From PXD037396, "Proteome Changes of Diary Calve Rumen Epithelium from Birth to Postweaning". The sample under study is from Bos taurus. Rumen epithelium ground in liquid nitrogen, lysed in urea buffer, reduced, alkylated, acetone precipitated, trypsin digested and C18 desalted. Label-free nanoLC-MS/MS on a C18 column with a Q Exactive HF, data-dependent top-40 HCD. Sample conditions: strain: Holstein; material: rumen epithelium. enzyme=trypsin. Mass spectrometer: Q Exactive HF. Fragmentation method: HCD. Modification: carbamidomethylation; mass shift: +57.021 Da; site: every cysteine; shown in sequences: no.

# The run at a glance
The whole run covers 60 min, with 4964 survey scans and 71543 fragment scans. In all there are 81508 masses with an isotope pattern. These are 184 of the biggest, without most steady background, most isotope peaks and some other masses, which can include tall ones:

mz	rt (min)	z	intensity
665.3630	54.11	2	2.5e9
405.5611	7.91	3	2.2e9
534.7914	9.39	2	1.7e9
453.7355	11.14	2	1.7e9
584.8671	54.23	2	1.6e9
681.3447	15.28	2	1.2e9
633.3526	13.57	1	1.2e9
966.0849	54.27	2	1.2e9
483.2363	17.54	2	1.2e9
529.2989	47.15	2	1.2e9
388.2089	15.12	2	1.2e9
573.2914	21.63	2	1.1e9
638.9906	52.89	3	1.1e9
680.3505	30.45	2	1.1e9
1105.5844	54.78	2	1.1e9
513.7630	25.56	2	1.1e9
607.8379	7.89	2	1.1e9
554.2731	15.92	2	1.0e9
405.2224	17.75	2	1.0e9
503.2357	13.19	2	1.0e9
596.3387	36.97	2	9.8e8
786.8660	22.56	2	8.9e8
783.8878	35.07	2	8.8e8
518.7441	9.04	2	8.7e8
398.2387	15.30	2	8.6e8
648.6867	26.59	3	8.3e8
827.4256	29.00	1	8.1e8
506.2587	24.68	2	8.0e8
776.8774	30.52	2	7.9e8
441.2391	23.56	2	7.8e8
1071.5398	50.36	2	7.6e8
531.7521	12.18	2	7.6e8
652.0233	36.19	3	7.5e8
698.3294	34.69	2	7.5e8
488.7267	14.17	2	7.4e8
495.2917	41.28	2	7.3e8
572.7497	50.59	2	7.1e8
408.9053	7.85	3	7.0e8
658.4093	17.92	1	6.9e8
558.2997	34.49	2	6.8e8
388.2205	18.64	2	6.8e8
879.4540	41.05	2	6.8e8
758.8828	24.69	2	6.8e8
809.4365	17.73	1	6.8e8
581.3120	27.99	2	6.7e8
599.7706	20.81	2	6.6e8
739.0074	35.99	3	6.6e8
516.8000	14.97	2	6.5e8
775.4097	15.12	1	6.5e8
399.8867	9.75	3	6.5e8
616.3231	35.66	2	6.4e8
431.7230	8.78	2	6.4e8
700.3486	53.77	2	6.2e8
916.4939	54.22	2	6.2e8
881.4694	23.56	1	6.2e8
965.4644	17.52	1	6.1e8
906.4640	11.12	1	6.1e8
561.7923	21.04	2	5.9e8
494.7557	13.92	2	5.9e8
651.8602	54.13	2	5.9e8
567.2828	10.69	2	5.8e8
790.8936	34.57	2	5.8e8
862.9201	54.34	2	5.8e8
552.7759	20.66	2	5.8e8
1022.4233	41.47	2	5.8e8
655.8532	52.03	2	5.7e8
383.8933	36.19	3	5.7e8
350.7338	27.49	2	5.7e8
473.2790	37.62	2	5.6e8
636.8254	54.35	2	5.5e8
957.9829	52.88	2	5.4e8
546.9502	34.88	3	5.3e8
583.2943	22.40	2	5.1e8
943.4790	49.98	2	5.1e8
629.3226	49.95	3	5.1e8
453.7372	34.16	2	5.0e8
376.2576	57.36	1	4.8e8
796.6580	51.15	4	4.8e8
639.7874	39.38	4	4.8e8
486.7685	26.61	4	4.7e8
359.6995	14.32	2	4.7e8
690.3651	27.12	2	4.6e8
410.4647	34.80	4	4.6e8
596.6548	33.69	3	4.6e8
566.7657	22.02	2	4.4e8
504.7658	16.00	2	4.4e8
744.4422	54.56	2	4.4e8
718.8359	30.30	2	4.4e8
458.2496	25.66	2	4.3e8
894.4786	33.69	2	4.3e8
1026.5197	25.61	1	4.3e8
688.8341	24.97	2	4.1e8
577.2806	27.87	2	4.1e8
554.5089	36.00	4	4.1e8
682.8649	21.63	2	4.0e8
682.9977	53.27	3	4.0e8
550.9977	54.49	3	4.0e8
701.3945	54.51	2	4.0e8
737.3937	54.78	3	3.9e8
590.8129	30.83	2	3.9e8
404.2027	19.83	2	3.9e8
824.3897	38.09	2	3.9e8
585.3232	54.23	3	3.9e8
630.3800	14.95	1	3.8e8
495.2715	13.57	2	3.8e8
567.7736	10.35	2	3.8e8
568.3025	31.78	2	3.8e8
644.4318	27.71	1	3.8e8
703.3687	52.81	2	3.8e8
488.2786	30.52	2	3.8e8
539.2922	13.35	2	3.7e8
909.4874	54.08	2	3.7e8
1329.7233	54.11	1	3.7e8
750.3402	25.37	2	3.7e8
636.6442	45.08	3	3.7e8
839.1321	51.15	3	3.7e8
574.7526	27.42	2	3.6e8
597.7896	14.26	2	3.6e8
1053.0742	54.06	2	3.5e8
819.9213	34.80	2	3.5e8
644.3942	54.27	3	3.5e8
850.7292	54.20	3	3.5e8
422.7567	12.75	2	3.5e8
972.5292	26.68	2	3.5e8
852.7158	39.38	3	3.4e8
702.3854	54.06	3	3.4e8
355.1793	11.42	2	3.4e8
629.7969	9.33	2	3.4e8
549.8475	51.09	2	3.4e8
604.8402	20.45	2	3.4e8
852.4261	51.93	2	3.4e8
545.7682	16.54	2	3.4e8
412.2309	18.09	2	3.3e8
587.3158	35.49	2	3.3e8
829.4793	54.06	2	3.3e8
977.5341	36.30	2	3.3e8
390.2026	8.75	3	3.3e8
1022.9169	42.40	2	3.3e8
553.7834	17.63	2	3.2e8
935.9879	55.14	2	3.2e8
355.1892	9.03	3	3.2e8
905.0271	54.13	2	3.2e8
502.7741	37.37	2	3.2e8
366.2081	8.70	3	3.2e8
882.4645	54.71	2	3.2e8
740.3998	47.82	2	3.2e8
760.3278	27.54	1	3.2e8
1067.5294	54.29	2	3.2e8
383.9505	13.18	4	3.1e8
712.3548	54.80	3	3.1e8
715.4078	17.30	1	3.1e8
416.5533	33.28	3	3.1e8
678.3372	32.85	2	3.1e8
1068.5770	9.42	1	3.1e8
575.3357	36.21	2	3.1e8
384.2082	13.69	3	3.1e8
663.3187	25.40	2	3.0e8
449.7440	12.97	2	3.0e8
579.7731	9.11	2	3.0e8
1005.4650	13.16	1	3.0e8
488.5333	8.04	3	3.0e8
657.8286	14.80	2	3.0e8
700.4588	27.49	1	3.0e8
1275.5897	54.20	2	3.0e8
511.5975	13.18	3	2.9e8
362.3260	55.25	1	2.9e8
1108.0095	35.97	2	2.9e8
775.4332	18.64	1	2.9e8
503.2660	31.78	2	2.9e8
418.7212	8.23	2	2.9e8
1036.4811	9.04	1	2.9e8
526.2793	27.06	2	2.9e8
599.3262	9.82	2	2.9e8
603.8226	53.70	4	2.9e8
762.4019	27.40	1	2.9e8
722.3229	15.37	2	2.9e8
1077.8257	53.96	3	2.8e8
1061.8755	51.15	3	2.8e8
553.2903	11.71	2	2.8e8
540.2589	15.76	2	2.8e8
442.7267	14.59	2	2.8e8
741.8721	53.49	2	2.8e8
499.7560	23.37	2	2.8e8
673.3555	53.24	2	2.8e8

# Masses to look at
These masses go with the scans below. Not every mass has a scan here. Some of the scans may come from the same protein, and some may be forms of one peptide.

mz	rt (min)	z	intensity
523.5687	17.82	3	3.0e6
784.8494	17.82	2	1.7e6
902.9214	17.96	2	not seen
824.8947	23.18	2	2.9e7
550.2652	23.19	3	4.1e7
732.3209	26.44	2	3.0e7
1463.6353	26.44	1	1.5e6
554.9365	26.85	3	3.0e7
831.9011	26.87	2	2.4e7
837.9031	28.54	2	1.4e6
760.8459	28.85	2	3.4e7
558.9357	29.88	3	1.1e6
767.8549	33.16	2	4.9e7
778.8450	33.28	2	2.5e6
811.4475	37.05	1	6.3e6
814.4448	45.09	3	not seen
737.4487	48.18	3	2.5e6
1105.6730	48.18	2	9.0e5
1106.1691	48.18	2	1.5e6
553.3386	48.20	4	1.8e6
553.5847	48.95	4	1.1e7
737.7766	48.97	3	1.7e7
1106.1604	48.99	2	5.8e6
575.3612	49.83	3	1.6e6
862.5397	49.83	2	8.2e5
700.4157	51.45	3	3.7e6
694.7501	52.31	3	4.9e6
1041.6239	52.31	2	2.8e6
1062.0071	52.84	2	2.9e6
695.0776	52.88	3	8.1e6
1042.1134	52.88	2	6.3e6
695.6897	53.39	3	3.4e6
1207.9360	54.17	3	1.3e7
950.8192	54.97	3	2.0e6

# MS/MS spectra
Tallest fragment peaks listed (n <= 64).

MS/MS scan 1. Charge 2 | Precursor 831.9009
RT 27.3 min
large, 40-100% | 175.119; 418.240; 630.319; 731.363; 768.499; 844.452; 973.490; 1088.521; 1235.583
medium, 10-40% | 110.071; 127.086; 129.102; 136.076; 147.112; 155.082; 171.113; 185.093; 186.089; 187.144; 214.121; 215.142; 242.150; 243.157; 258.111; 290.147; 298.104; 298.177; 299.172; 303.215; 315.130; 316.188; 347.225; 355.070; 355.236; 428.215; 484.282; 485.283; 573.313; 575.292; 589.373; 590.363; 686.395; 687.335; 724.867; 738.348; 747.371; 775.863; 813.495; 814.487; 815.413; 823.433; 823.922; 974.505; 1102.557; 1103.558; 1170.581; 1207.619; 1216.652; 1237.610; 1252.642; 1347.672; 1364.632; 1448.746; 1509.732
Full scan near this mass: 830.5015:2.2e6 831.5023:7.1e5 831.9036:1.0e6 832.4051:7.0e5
Best hit: LGQEFDEITPDDRK, 99%
Source protein: Fatty acid-binding protein, adipocyte (FABP4, P48035)
Explained peaks:
y1-H2O: 129.102
y1: 147.112
b2: 171.113
internal GQ: 186.089
b3: 299.172
y2: 303.215
internal GQE: 315.130
y3: 418.240
b4: 428.215
y5: 630.319
y6: 731.363
y7: 844.452
y8: 973.490
y9: 1088.521
y10: 1235.583
y11: 1364.632

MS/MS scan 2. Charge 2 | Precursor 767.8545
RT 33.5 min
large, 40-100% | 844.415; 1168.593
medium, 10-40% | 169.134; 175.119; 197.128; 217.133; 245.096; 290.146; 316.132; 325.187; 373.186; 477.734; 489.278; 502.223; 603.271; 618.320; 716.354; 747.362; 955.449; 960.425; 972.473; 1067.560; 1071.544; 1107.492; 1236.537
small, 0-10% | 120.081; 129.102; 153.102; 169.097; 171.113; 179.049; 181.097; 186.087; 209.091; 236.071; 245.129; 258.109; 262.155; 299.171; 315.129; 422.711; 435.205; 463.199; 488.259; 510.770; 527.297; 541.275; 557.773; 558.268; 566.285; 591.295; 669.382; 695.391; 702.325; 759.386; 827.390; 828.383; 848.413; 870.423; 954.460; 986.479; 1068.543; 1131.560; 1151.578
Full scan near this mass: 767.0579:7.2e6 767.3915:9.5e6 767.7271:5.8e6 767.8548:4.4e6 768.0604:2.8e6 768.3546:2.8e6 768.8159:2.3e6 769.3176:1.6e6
Against scan 1, the neutral mass is about 128.09 Da lighter. Shared peaks include scan 1's b2 and b3. Shifted by that mass: scan 1's y2 to 175.119 (y1 here), y3 to 290.146 (y2 here), y5 to 502.223 (y4 here), y6 to 603.271 (y5 here), y7 to 716.354 (y6 here).
Best hit: LGQEFDEITPDDR, 99%
Source protein: Fatty acid-binding protein, adipocyte (FABP4, P48035)
Explained peaks:
imm(F): 120.081
b2-H2O: 153.102
b2: 171.113
y1: 175.119
y2: 290.146
b3: 299.171
internal GQE: 315.129
y4: 502.223
y5: 603.271
y6: 716.354
y7-H2O: 827.390
y8: 960.425
y9: 1107.492
y10: 1236.537

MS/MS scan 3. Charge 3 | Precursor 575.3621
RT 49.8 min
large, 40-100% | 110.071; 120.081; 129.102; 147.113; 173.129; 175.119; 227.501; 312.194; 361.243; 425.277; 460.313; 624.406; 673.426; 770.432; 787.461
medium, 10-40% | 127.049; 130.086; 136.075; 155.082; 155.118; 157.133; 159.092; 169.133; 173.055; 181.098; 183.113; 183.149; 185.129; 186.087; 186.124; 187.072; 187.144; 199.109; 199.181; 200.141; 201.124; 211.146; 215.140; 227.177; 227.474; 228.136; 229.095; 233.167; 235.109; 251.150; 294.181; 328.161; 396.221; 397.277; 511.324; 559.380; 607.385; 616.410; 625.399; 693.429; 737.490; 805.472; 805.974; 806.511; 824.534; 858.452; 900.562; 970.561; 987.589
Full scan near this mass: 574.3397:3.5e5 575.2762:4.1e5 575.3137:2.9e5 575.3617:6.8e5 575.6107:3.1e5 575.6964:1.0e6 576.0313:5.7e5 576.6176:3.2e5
Best hit: AKPTLIISLNGGVVTIK, 99%
Source protein: Fatty acid-binding protein, adipocyte (FABP4, P48035)
Explained peaks:
y1-H2O: 129.102
y1-NH3: 130.086
y1: 147.113
b2-NH3: 183.113
b2: 200.141
internal NGG: 229.095
internal PTL-H2O: 294.181
internal PTL: 312.194
internal NGGV: 328.161
y3: 361.243
internal PTLI: 425.277
y4: 460.313
b5: 511.324
y5: 559.380
y12^2: 607.385
y6: 616.410
b6: 624.406
y7: 673.426
b7: 737.490
y8-NH3: 770.432
y8: 787.461
b8-H2O: 806.511
b8: 824.534
y9: 900.562
y10-NH3: 970.561
y10: 987.589

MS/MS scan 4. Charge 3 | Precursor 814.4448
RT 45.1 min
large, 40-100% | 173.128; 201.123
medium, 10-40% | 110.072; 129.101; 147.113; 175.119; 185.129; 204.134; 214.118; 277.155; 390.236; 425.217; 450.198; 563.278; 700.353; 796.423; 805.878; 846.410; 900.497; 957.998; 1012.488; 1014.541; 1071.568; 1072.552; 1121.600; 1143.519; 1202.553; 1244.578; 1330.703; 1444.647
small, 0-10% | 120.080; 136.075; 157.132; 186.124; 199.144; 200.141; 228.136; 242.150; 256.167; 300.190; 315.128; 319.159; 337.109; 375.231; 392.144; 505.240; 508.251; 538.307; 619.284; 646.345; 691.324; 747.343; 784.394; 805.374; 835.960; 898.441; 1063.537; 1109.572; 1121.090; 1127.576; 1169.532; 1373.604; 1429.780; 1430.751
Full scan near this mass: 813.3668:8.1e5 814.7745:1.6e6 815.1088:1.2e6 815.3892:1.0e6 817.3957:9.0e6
Best hit: KVKSIVNLDEGALVQVQNWDGK selected as M+1, 80%
Source protein: Fatty acid-binding protein, adipocyte (FABP4, P48035), if the peptide is right
Explained peaks:
y1-H2O: 129.101
y1: 147.113
y2-H2O: 186.124
y2: 204.134
y3: 319.159
y4: 505.240
y5: 619.284
y6: 747.343
y7: 846.410

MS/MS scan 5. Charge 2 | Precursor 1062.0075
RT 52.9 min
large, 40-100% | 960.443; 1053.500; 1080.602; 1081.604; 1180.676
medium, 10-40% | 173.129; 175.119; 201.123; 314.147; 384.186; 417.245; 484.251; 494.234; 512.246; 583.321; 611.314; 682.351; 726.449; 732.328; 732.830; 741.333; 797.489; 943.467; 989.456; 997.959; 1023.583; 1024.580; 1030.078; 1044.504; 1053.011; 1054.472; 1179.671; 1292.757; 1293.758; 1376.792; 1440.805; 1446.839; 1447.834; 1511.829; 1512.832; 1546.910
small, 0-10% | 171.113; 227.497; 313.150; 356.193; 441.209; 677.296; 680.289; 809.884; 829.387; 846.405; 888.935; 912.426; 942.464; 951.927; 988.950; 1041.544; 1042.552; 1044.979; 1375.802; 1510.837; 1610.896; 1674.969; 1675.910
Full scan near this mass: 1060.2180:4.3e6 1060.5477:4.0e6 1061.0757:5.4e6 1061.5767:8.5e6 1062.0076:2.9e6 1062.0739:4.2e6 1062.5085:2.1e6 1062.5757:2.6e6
Best hit: no peptide assigned

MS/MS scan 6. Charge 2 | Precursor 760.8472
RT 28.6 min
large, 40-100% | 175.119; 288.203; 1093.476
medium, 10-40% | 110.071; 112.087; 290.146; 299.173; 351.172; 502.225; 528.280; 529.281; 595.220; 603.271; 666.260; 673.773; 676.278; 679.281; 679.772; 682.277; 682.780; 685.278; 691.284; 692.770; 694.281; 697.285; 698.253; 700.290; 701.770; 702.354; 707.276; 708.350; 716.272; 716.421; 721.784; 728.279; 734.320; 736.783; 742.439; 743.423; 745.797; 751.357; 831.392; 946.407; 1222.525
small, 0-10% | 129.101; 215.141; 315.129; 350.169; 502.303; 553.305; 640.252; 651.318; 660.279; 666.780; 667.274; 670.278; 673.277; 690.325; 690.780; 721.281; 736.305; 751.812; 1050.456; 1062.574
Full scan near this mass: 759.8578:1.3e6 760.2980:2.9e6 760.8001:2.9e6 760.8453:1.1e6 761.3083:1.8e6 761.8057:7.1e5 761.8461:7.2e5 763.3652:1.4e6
Best hit: LGQEFDEVTPDDR, 99%
Source protein: a variant or close relative of Fatty acid-binding protein, adipocyte (FABP4, P48035)
Explained peaks:
imm(R-NH3): 112.087
y1: 175.119
y2: 290.146
b3: 299.173
internal GQE: 315.129
y4: 502.225
y5: 603.271
y11-H2O^2: 666.780
y11-NH3^2: 667.274
b6-NH3: 673.277
y6: 702.354
y7: 831.392
y8: 946.407
y9: 1093.476
y10: 1222.525

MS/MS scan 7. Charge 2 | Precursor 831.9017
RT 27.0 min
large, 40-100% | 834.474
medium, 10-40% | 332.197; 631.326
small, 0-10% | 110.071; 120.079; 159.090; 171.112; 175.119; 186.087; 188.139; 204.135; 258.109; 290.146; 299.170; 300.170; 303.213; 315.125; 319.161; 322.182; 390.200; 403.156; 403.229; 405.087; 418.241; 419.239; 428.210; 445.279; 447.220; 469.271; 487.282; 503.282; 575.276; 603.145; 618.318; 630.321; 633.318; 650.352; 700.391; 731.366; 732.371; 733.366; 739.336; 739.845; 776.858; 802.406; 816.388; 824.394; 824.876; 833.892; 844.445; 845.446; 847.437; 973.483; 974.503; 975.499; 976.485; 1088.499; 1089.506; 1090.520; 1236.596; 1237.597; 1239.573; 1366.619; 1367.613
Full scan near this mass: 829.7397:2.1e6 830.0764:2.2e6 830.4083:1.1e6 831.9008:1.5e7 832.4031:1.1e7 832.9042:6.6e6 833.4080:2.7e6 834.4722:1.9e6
The same precursor as scan 1 and at about the same time. Shared peaks include scan 1's b3, b4, y2, y3, y5, y6, y7 and y8.
Best hit: LGQEFDEITPDDRK, 90%
Source protein: Fatty acid-binding protein, adipocyte (FABP4, P48035)
Explained peaks:
imm(F): 120.079
b2: 171.112
b3: 299.170
y2: 303.213
y3: 418.241
b4: 428.210
b5: 575.276
y5: 630.321
y6: 731.366
y7: 844.445
y8: 973.483

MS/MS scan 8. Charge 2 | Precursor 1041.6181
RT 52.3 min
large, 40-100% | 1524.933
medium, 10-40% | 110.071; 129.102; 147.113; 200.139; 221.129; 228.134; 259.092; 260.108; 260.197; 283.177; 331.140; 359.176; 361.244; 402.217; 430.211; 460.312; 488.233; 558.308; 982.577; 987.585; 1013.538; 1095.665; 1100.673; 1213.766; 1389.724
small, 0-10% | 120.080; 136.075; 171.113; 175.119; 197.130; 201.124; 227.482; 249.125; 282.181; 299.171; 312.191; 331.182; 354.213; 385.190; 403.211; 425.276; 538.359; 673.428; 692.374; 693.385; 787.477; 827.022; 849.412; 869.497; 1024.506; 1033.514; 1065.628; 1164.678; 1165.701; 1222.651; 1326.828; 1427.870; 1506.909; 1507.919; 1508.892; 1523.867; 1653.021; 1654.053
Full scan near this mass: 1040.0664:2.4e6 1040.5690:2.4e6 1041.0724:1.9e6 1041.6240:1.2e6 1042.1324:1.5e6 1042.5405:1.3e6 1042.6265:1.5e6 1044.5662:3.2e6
Compared with scan 3, this peptide measures about 358.16 Da heavier. Recurring here: that scan's y1, y3, y4, y7, y8 and y10. Moved by the same mass: scan 3's b2 to 558.308 (b6 here), b5 to 869.497 (b9 here), b6 to 982.577 (b10 here), b7 to 1095.665 (b11 here).
Best hit: VAGMAKPTLIISLNGGVVTIK, 99%
Source protein: Fatty acid-binding protein, adipocyte (FABP4, P48035)
Explained peaks:
y1-H2O: 129.102
y1: 147.113
b2: 171.113
a3: 200.139
internal IS: 201.124
b3: 228.134
internal AGM: 260.108
y2: 260.197
internal PTL: 312.191
a4: 331.182
b4: 359.176
y3: 361.244
a5: 402.217
internal PTLI: 425.276
b5: 430.211
y4: 460.312
internal PTLII: 538.359
b6: 558.308
y7: 673.428
y8: 787.477
y16^2: 827.022
b9: 869.497
b10: 982.577
y10: 987.585
b11: 1095.665
y11: 1100.673
b12-H2O: 1164.678
y12: 1213.766
y13: 1326.828
y14: 1427.870
y15-H2O: 1506.909
y15-NH3: 1507.919
b16: 1523.867
y15: 1524.933
y16: 1653.021

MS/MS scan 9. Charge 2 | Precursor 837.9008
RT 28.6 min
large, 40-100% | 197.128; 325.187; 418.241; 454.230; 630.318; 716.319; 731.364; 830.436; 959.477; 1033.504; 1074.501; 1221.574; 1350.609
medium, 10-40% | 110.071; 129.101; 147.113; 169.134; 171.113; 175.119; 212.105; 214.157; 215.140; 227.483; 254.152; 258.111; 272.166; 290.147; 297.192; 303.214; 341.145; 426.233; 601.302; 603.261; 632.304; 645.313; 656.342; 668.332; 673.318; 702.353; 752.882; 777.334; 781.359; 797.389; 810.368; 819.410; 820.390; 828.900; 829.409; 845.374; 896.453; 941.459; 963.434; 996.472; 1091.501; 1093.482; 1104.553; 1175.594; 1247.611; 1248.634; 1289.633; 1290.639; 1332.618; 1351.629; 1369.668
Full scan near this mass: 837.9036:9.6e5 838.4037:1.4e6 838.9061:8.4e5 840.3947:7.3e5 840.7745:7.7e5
Best hit: [Delta:H(2)C(2)]-LGQEFDEVTPDDRK, 80%
Source protein: a variant or close relative of Fatty acid-binding protein, adipocyte (FABP4, P48035), if the peptide is right
Explained peaks:
y1-H2O: 129.101
y1: 147.113
a2: 169.134
b2: 197.128
internal QE: 258.111
a3: 297.192
y2: 303.214
b3: 325.187
y3: 418.241
a4: 426.233
b4: 454.230
b5: 601.302
y5: 630.318
b6: 716.319
y6: 731.364
prec-H2O^2: 828.900
y7: 830.436
b7: 845.374
y8-H2O: 941.459
y8: 959.477
y9: 1074.501
y10: 1221.574
y11-H2O: 1332.618
y11: 1350.609

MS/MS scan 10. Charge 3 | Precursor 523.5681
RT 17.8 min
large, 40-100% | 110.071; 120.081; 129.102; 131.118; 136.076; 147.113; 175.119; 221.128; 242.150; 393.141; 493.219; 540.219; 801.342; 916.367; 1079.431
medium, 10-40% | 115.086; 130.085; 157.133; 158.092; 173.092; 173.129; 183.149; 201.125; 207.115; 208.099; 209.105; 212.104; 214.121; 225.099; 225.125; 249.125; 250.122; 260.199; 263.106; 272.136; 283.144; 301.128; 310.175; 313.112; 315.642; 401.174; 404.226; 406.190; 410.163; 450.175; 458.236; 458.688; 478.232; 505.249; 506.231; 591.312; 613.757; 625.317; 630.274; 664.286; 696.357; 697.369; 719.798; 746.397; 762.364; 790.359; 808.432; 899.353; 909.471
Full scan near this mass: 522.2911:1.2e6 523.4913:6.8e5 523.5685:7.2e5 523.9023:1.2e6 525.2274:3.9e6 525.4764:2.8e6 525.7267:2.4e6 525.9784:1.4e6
Best hit: LQTFYDGNHSCAR, 99%
Source protein: S-methyl-5'-thioadenosine phosphorylase (MTAP, Q3MHF7)
Explained peaks:
imm(H): 110.071
imm(F): 120.081
imm(Y): 136.076
y1-NH3: 158.092
y1: 175.119
internal TF-CO: 221.128
internal HS: 225.099
b2-NH3: 225.125
b2: 242.150
internal TF: 249.125
y5^2: 315.642
y7^2: 401.174
y3: 406.190
y8-NH3^2: 450.175
y8^2: 458.688
y4: 493.219
y9^2: 540.219
y10^2: 613.757
y5: 630.274
y12-NH3^2: 719.798
y7: 801.342
y8: 916.367
y9: 1079.431

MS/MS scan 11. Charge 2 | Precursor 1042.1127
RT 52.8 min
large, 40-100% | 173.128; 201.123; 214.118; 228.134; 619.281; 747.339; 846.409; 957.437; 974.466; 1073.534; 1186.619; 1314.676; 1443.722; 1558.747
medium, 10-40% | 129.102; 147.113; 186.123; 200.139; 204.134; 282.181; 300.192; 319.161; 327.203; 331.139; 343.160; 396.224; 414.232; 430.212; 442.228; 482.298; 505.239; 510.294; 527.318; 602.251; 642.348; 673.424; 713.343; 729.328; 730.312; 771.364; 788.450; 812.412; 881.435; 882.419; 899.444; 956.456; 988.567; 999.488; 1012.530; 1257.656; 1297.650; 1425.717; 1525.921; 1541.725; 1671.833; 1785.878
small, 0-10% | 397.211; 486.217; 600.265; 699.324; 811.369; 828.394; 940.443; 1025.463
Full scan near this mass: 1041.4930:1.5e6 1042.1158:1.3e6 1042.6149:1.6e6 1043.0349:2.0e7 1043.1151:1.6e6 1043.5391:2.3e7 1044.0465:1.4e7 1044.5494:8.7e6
Compared with scan 8, this peptide measures about 0.99 Da heavier. Recurring here: that scan's b3, b5, y1 and y7. Moved by the same mass: that scan's y8 to 788.450, y10 to 988.567, y15 to 1525.921.
Best hit: VAGMAKPTLIISLN[Deamidated]GGVVTIK, 85%
Source protein: Fatty acid-binding protein, adipocyte (FABP4, P48035)
Explained peaks:
y1-H2O: 129.102
y1: 147.113
a3: 200.139
b3: 228.134
b5: 430.212
y7: 673.424
y8: 788.450
y10: 988.567
y15: 1525.921

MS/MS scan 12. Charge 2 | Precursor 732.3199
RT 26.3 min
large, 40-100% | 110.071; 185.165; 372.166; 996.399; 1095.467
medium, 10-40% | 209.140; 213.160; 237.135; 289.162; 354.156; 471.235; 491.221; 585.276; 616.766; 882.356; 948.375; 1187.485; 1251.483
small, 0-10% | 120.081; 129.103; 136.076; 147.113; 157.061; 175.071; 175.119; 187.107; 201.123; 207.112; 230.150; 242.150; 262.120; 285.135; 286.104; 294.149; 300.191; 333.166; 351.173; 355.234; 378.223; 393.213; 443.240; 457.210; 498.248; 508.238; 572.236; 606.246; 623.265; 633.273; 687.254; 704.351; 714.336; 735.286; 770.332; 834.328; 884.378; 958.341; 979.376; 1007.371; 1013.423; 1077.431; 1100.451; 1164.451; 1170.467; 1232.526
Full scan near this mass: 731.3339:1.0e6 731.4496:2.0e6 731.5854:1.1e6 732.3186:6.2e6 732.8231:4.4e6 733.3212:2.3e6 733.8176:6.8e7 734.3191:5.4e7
Best hit: LVSSENFDDYM[Oxidation]K, 99%
Source protein: Fatty acid-binding protein, adipocyte (FABP4, P48035)
Explained peaks:
imm(F): 120.081
y1-H2O: 129.103
imm(Y): 136.076
y1: 147.113
a2: 185.165
b2: 213.160
y2-CH4SO: 230.150
y2: 294.149
b3: 300.191
y3-CH4SO: 393.213
y3: 457.210
y4-CH4SO: 508.238
y4: 572.236
y5-CH4SO: 623.265
y6-CH4SO: 770.332
y6: 834.328
y7-CH4SO: 884.378
y7: 948.375
y8-CH4SO: 1013.423
y8: 1077.431
y9-CH4SO: 1100.451
y9: 1164.451
y10-CH4SO: 1187.485
y10: 1251.483

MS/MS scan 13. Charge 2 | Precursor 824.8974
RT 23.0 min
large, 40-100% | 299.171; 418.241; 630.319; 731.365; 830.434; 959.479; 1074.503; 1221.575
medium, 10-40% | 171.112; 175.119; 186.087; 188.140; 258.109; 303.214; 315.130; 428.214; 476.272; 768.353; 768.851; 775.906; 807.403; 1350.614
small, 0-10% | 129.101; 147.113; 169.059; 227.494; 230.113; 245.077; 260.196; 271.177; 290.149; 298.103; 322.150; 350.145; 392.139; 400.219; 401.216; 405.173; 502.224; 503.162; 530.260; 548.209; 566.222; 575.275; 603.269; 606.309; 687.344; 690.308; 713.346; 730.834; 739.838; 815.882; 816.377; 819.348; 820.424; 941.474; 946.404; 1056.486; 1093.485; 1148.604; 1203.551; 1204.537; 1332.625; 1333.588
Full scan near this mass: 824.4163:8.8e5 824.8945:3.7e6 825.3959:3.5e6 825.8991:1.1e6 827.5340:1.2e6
Compared with scan 6, this peptide measures about 128.10 Da heavier. Shared peaks include scan 6's b3. Moved by the same mass: scan 6's y1 to 303.214 (y2 here), y2 to 418.241 (y3 here), y4 to 630.319 (y5 here), y5 to 731.365 (y6 here), y7 to 959.479 (y8 here).
Best hit: LGQEFDEVTPDDRK, 99%
Source protein: a variant or close relative of Fatty acid-binding protein, adipocyte (FABP4, P48035)
Explained peaks:
y1-H2O: 129.101
y1: 147.113
b2: 171.112
internal GQ: 186.087
internal QE-CO: 230.113
internal DE: 245.077
internal QE: 258.109
a3: 271.177
b3: 299.171
y2: 303.214
internal GQE: 315.130
a4: 400.219
y3-NH3: 401.216
internal QEF: 405.173
y3: 418.241
b4: 428.214
b5: 575.275
y5: 630.319
b6: 690.308
y12-H2O^2: 730.834
y6: 731.365
y12^2: 739.838
y13^2: 768.353
y13^2+i: 768.851
prec-H2O^2: 815.882
prec-NH3^2: 816.377
b7: 819.348
y7: 830.434
y8-H2O: 941.474
y8: 959.479
y9-H2O: 1056.486
y9: 1074.503
y10-H2O: 1203.551
y10-NH3: 1204.537
y10: 1221.575
y11-NH3: 1333.588
y11: 1350.614

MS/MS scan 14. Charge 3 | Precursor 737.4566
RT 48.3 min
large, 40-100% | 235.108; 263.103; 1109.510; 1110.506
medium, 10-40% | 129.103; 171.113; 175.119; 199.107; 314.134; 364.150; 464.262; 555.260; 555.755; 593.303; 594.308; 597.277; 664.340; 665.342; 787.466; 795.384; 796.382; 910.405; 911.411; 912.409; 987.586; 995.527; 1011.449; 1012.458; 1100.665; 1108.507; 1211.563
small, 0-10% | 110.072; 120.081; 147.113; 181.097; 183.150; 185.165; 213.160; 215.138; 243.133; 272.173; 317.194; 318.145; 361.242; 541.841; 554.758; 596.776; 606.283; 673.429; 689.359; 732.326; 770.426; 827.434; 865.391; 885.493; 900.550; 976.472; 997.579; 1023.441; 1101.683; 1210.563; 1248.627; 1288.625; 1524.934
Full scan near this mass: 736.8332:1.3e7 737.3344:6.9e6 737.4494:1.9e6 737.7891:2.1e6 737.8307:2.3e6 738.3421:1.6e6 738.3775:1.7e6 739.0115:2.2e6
Compared with scan 8, this peptide measures about 128.13 Da heavier. Shared peaks include that scan's y1, y3, y7, y8, y10, y11 and y15.
Best hit: KVAGMAKPTLIISLNGGVVTIK, 90%
Source protein: Fatty acid-binding protein, adipocyte (FABP4, P48035)
Explained peaks:
y1-H2O: 129.103
y1: 147.113
y3: 361.242
y11-H2O^2: 541.841
y7: 673.429
y8-NH3: 770.426
y8: 787.466
y9: 900.550
y10: 987.586
b10: 997.579
y11: 1100.665
y15: 1524.934
Likely interfering peptide: DFTPTDMAEFAAR (2+, m/z 736.33): y1 175.119, b2 263.103, y3 317.194, b3 364.150, y4 464.262, y5 593.303, y6 664.340, y7 795.384, y8 910.405, y9 1011.449, y10 1108.507

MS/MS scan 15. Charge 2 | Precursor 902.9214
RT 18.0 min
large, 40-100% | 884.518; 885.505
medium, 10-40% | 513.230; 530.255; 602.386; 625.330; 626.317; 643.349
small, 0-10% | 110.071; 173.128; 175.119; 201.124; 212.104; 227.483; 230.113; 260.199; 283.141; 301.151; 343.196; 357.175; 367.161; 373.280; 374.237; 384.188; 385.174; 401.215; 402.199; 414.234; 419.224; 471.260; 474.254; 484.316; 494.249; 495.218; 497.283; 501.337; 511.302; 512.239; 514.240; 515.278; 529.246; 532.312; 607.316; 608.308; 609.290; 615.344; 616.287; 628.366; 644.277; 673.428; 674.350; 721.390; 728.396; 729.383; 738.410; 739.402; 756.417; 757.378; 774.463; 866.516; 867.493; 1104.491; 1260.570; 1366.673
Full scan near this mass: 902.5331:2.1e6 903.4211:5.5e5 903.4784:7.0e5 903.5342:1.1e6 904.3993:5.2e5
Best hit: SITDQGVSDSSPYHSPK, 60% or LKRSAGGSSPEGGEDSDR, 10%
Different peptides fit this precursor.
Source protein: Paired box protein Pax-9 (PAX9, F1MFP5), if the peptide is right
Explained peaks for the leading candidate:
imm(H): 110.071
a2: 173.128
b2: 201.124
y10: 1104.491
y12: 1260.570

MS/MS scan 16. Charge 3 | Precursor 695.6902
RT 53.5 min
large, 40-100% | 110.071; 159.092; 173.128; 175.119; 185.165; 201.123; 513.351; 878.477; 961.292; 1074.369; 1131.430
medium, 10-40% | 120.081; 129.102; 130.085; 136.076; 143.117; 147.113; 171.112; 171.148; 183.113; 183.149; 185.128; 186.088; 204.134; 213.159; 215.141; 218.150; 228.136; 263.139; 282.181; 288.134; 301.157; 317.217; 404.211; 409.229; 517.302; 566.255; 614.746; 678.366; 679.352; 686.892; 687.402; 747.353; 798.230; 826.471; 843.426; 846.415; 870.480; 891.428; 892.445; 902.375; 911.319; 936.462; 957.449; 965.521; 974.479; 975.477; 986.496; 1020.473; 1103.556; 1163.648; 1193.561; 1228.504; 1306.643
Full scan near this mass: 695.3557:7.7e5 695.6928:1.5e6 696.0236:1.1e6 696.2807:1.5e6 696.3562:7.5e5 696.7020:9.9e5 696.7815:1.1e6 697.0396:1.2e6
Best hit: SIVNLDEGALVQVQNWDGK, 90%
Source protein: Fatty acid-binding protein, adipocyte (FABP4, P48035)
Explained peaks:
y1-H2O: 129.102
y1-NH3: 130.085
y1: 147.113
imm(W): 159.092
a2: 173.128
b2-H2O: 183.113
b2: 201.123
y2: 204.134
b3-H2O: 282.181
y3-H2O: 301.157
y6: 747.353
y7: 846.415
y8-NH3: 957.449
y8: 974.479

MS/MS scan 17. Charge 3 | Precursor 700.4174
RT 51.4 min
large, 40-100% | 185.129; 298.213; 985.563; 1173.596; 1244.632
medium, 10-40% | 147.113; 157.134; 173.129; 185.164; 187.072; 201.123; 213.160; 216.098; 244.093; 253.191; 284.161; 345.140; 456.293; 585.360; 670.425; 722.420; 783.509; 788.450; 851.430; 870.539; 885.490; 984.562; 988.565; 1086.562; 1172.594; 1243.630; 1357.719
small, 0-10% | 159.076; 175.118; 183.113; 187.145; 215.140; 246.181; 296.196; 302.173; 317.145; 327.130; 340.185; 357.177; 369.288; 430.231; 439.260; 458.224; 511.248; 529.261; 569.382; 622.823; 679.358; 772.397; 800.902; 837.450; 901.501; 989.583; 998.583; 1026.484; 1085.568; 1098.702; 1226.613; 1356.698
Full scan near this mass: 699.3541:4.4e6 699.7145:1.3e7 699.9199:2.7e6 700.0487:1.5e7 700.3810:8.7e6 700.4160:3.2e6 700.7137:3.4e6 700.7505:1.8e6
Best hit: no peptide assigned

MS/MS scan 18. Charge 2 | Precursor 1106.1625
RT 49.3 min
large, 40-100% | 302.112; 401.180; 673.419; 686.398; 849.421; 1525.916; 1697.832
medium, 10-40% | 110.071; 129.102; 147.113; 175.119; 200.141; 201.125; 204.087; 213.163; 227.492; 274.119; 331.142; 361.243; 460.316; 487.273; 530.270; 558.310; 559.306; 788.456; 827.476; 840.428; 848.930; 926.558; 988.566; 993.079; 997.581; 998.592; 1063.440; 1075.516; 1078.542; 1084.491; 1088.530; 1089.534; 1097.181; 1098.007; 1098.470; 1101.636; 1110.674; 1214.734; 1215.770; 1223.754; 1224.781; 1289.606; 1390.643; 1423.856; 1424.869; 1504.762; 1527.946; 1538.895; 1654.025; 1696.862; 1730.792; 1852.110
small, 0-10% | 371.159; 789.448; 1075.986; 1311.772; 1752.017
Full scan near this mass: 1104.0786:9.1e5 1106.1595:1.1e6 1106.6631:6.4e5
Compared with scan 14, this peptide measures about 0.96 Da heavier. Shared peaks include that scan's b10, y1, y3 and y7. Shifted by that mass: scan 14's y10 to 988.566, y11 to 1101.636, y15 to 1525.916.
Best hit: KVAGMAKPTLIISLN[Deamidated]GGVVTIK, 98%
Source protein: Fatty acid-binding protein, adipocyte (FABP4, P48035)
Explained peaks:
y1-H2O: 129.102
y1: 147.113
internal AK: 200.141
internal IS: 201.125
internal AGMA: 331.142
y3: 361.243
y4: 460.316
b5: 487.273
b6: 558.310
y7: 673.419
b7: 686.398
y8: 788.456
b16-H2O^2: 789.448
y10: 988.566
b10: 997.581
b10+i: 998.592
y11: 1101.636
b11: 1110.674
y12: 1214.734
b12: 1223.754
b14: 1423.856
b14+i: 1424.869
y15: 1525.916
b15: 1538.895
y16: 1654.025
b18: 1752.017

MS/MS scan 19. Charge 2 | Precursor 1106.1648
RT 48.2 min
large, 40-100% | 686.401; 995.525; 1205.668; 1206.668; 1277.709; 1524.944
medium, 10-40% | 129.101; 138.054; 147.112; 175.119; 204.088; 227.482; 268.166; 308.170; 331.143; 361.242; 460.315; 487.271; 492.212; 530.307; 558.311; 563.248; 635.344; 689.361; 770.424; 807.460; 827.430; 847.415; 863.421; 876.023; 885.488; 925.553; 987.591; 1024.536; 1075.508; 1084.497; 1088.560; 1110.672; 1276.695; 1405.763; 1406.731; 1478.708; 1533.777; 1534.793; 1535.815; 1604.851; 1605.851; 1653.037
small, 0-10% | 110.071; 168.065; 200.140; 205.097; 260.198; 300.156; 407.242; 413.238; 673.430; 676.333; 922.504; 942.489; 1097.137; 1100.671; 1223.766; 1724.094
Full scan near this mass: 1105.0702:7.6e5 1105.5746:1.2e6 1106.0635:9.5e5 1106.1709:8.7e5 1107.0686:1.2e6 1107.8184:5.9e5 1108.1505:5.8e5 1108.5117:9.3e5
Best hit: KVAGMAKPTLIISLNGGVVTIK selected as M+1, 90%
Source protein: Fatty acid-binding protein, adipocyte (FABP4, P48035)
Explained peaks:
y1-H2O: 129.101
y1: 147.112
y2: 260.198
internal AGMA: 331.143
y3: 361.242
y4: 460.315
b5: 487.271
b6: 558.311
y7: 673.430
b7: 686.401
b18^2: 876.023
b19^2: 925.553
y10: 987.591
prec-NH3^2: 1097.137
y11: 1100.671
b11: 1110.672
b12: 1223.766
y15: 1524.944
y16: 1653.037
y17: 1724.094

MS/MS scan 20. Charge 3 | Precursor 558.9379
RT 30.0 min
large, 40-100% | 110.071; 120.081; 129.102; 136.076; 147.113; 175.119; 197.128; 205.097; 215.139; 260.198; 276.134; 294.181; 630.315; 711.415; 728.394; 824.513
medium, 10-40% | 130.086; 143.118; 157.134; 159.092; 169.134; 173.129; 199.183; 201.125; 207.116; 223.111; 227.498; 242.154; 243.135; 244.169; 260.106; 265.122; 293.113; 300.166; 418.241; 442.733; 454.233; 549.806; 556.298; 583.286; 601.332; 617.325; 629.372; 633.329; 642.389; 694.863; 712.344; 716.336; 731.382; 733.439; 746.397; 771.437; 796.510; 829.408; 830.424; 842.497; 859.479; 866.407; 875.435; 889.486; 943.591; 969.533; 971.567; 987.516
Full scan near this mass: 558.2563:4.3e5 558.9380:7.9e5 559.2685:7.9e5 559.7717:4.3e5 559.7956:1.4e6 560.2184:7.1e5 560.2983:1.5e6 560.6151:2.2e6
Relative to scan 13, the neutral mass is about 26.01 Da heavier. The peaks in common include that scan's y1, y3, y5, y6 and y7. Shifted by that mass: that scan's b2 to 197.128, b4 to 454.233, b6 to 716.336.
Best hit: [Delta:H(2)C(2)]-LGQEFDEVTPDDRK, 90%
Source protein: a variant or close relative of Fatty acid-binding protein, adipocyte (FABP4, P48035)
Explained peaks:
imm(F): 120.081
y1-H2O: 129.102
y1-NH3: 130.086
y1: 147.113
a2: 169.134
b2: 197.128
y3: 418.241
b4: 454.233
b5-H2O: 583.286
y5: 630.315
b6: 716.336
y6: 731.382
y7: 830.424

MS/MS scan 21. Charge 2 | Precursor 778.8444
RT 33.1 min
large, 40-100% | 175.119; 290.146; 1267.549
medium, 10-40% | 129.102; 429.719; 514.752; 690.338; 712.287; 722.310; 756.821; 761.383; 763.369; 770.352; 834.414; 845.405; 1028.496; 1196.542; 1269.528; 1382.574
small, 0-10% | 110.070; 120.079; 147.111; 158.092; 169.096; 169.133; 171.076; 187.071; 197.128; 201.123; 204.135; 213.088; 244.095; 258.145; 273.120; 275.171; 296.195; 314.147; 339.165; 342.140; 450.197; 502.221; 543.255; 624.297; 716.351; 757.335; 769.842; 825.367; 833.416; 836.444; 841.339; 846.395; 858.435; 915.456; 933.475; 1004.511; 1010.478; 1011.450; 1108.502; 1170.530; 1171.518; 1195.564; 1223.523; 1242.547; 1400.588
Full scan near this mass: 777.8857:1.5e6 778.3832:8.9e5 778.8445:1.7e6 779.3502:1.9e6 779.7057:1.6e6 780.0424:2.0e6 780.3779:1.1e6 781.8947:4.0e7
Relative to scan 2, this peptide measures about 21.98 Da heavier. Recurring here: that scan's y1, y2, y4 and y6.
Best hit: LGQEFDEITPDDR with a sodium ion in place of a proton (+21.982 Da) (unlocalised), 90%
Source protein: Fatty acid-binding protein, adipocyte (FABP4, P48035)
Explained peaks:
imm(F): 120.079
y1-NH3: 158.092
y1: 175.119
internal PD: 213.088
y2-NH3: 273.120
y2: 290.146
b4: 450.197
y4: 502.221
b6: 712.287
y6: 716.351
y12^2: 722.310
prec-H2O^2: 769.842
b7: 841.339
y7: 845.405
b11: 1267.549
b12: 1382.574

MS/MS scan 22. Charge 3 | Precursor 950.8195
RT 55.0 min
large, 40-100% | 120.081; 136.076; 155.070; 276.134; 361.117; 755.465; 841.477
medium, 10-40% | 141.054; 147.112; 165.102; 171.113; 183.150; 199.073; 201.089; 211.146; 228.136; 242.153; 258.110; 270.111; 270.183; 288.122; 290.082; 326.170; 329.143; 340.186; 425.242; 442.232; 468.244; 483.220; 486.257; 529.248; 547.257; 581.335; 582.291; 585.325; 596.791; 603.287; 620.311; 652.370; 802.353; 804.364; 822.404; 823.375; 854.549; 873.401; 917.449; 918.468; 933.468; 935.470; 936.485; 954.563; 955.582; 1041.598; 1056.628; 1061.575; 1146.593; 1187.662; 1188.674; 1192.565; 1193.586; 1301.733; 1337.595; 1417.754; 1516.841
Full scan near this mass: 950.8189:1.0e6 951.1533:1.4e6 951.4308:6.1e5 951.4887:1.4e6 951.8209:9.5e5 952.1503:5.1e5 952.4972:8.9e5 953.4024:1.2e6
Best hit: AESIMFQTWGADVINMTTVPEVVLAK, 90%
Source protein: S-methyl-5'-thioadenosine phosphorylase (MTAP, Q3MHF7)
Explained peaks:
imm(F): 120.081
y1: 147.112
b2: 201.089
b3-H2O: 270.111
b3: 288.122
internal VPE: 326.170
internal VPEV: 425.242
internal DVIN: 442.232
y11-H2O^2: 585.325
y7: 755.465
y16-H2O^2: 841.477
y8: 854.549
y9: 955.582
y10: 1056.628
y11: 1187.662
y12: 1301.733
b12: 1337.595

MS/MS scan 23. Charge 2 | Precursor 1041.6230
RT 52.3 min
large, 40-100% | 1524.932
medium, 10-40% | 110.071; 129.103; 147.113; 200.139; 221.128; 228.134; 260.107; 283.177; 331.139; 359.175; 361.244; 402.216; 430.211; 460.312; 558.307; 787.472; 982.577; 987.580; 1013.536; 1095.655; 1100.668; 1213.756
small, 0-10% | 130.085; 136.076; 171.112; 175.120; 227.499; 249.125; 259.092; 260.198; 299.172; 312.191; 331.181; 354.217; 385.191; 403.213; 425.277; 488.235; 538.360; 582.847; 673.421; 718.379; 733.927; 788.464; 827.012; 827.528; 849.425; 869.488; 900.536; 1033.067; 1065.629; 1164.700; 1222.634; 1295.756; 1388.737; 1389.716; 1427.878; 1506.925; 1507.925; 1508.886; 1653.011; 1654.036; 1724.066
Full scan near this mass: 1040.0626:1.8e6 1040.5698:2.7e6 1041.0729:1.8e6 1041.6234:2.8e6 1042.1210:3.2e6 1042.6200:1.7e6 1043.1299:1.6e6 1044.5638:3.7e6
Same precursor as scan 8 and at about the same time. The peaks in common include that scan's y8, y10, y11, y12, y14, y15, y16 and y16^2.
Best hit: VAGMAKPTLIISLNGGVVTIK, 99%
Source protein: Fatty acid-binding protein, adipocyte (FABP4, P48035)
Explained peaks:
y1-H2O: 129.103
y1-NH3: 130.085
y1: 147.113
b2: 171.112
a3: 200.139
b3: 228.134
internal AGM: 260.107
y2: 260.198
internal PTL: 312.191
a4: 331.181
b4: 359.175
y3: 361.244
a5: 402.216
internal PTLI: 425.277
b5: 430.211
y4: 460.312
internal PTLII: 538.360
b6: 558.307
b12-H2O^2: 582.847
y7: 673.421
b15^2: 733.927
y8: 787.472
y16^2: 827.012
b9: 869.488
y9: 900.536
b10: 982.577
y10: 987.580
b11: 1095.655
y11: 1100.668
y12: 1213.756
b13: 1295.756
y14: 1427.878
y15-H2O: 1506.925
y15-NH3: 1507.925
y15: 1524.932
y16: 1653.011
y17: 1724.066

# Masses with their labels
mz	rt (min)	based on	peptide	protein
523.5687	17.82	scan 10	LQTFYDGNHSCAR	MTAP
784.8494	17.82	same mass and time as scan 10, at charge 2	LQTFYDGNHSCAR	MTAP
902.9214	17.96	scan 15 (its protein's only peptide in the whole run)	SITDQGVSDSSPYHSPK (uncertain)	PAX9, if the peptide is right (rests on one peptide)
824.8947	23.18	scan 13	LGQEFDEVTPDDRK	a variant or close relative of FABP4
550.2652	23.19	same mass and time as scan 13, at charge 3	LGQEFDEVTPDDRK	a variant or close relative of FABP4
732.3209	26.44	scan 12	LVSSENFDDYM[Oxidation]K	FABP4
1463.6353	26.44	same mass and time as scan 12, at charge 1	LVSSENFDDYM[Oxidation]K	FABP4
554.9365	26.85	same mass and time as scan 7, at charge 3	LGQEFDEITPDDRK	FABP4
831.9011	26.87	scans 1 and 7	LGQEFDEITPDDRK	FABP4
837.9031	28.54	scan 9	[Delta:H(2)C(2)]-LGQEFDEVTPDDRK (uncertain)	a variant or close relative of FABP4, if the peptide is right
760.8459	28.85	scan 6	LGQEFDEVTPDDR	a variant or close relative of FABP4
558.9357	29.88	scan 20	[Delta:H(2)C(2)]-LGQEFDEVTPDDRK	a variant or close relative of FABP4
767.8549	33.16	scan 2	LGQEFDEITPDDR	FABP4
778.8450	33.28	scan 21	LGQEFDEITPDDR with a sodium ion in place of a proton (+21.982 Da); the site is not settled	FABP4
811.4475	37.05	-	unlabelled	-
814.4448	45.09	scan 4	KVKSIVNLDEGALVQVQNWDGK selected as M+1 (uncertain)	FABP4, if the peptide is right
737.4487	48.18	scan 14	KVAGMAKPTLIISLNGGVVTIK	FABP4
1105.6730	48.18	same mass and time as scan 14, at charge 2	KVAGMAKPTLIISLNGGVVTIK	FABP4
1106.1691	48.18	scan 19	KVAGMAKPTLIISLNGGVVTIK selected as M+1	FABP4
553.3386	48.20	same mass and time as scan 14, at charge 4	KVAGMAKPTLIISLNGGVVTIK	FABP4
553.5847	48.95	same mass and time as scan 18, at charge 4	KVAGMAKPTLIISLN[Deamidated]GGVVTIK	FABP4
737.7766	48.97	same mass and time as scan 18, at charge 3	KVAGMAKPTLIISLN[Deamidated]GGVVTIK	FABP4
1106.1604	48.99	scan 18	KVAGMAKPTLIISLN[Deamidated]GGVVTIK	FABP4
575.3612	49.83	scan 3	AKPTLIISLNGGVVTIK	FABP4
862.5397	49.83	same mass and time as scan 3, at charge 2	AKPTLIISLNGGVVTIK	FABP4
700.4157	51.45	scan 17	unlabelled	-
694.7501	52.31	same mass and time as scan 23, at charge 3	VAGMAKPTLIISLNGGVVTIK	FABP4
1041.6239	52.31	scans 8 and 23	VAGMAKPTLIISLNGGVVTIK	FABP4
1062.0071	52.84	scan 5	unlabelled	-
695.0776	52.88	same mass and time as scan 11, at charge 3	VAGMAKPTLIISLN[Deamidated]GGVVTIK	FABP4
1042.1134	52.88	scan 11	VAGMAKPTLIISLN[Deamidated]GGVVTIK	FABP4
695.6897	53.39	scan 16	SIVNLDEGALVQVQNWDGK	FABP4
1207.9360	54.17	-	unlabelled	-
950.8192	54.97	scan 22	AESIMFQTWGADVINMTTVPEVVLAK	MTAP

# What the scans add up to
- Scans 1, 2, 3, 6, 7, 8, 11, 12, 13, 14, 16, 18, 19, 20, 21 and 23: 9 peptides of Fatty acid-binding protein, adipocyte (FABP4, P48035) or of its close relatives. Scans 4 and 9 may belong here too.
- Scans 10 and 22: 2 peptides of S-methyl-5'-thioadenosine phosphorylase (MTAP, Q3MHF7). These scans cover residues 121-133 and 181-206 of its 283 residues.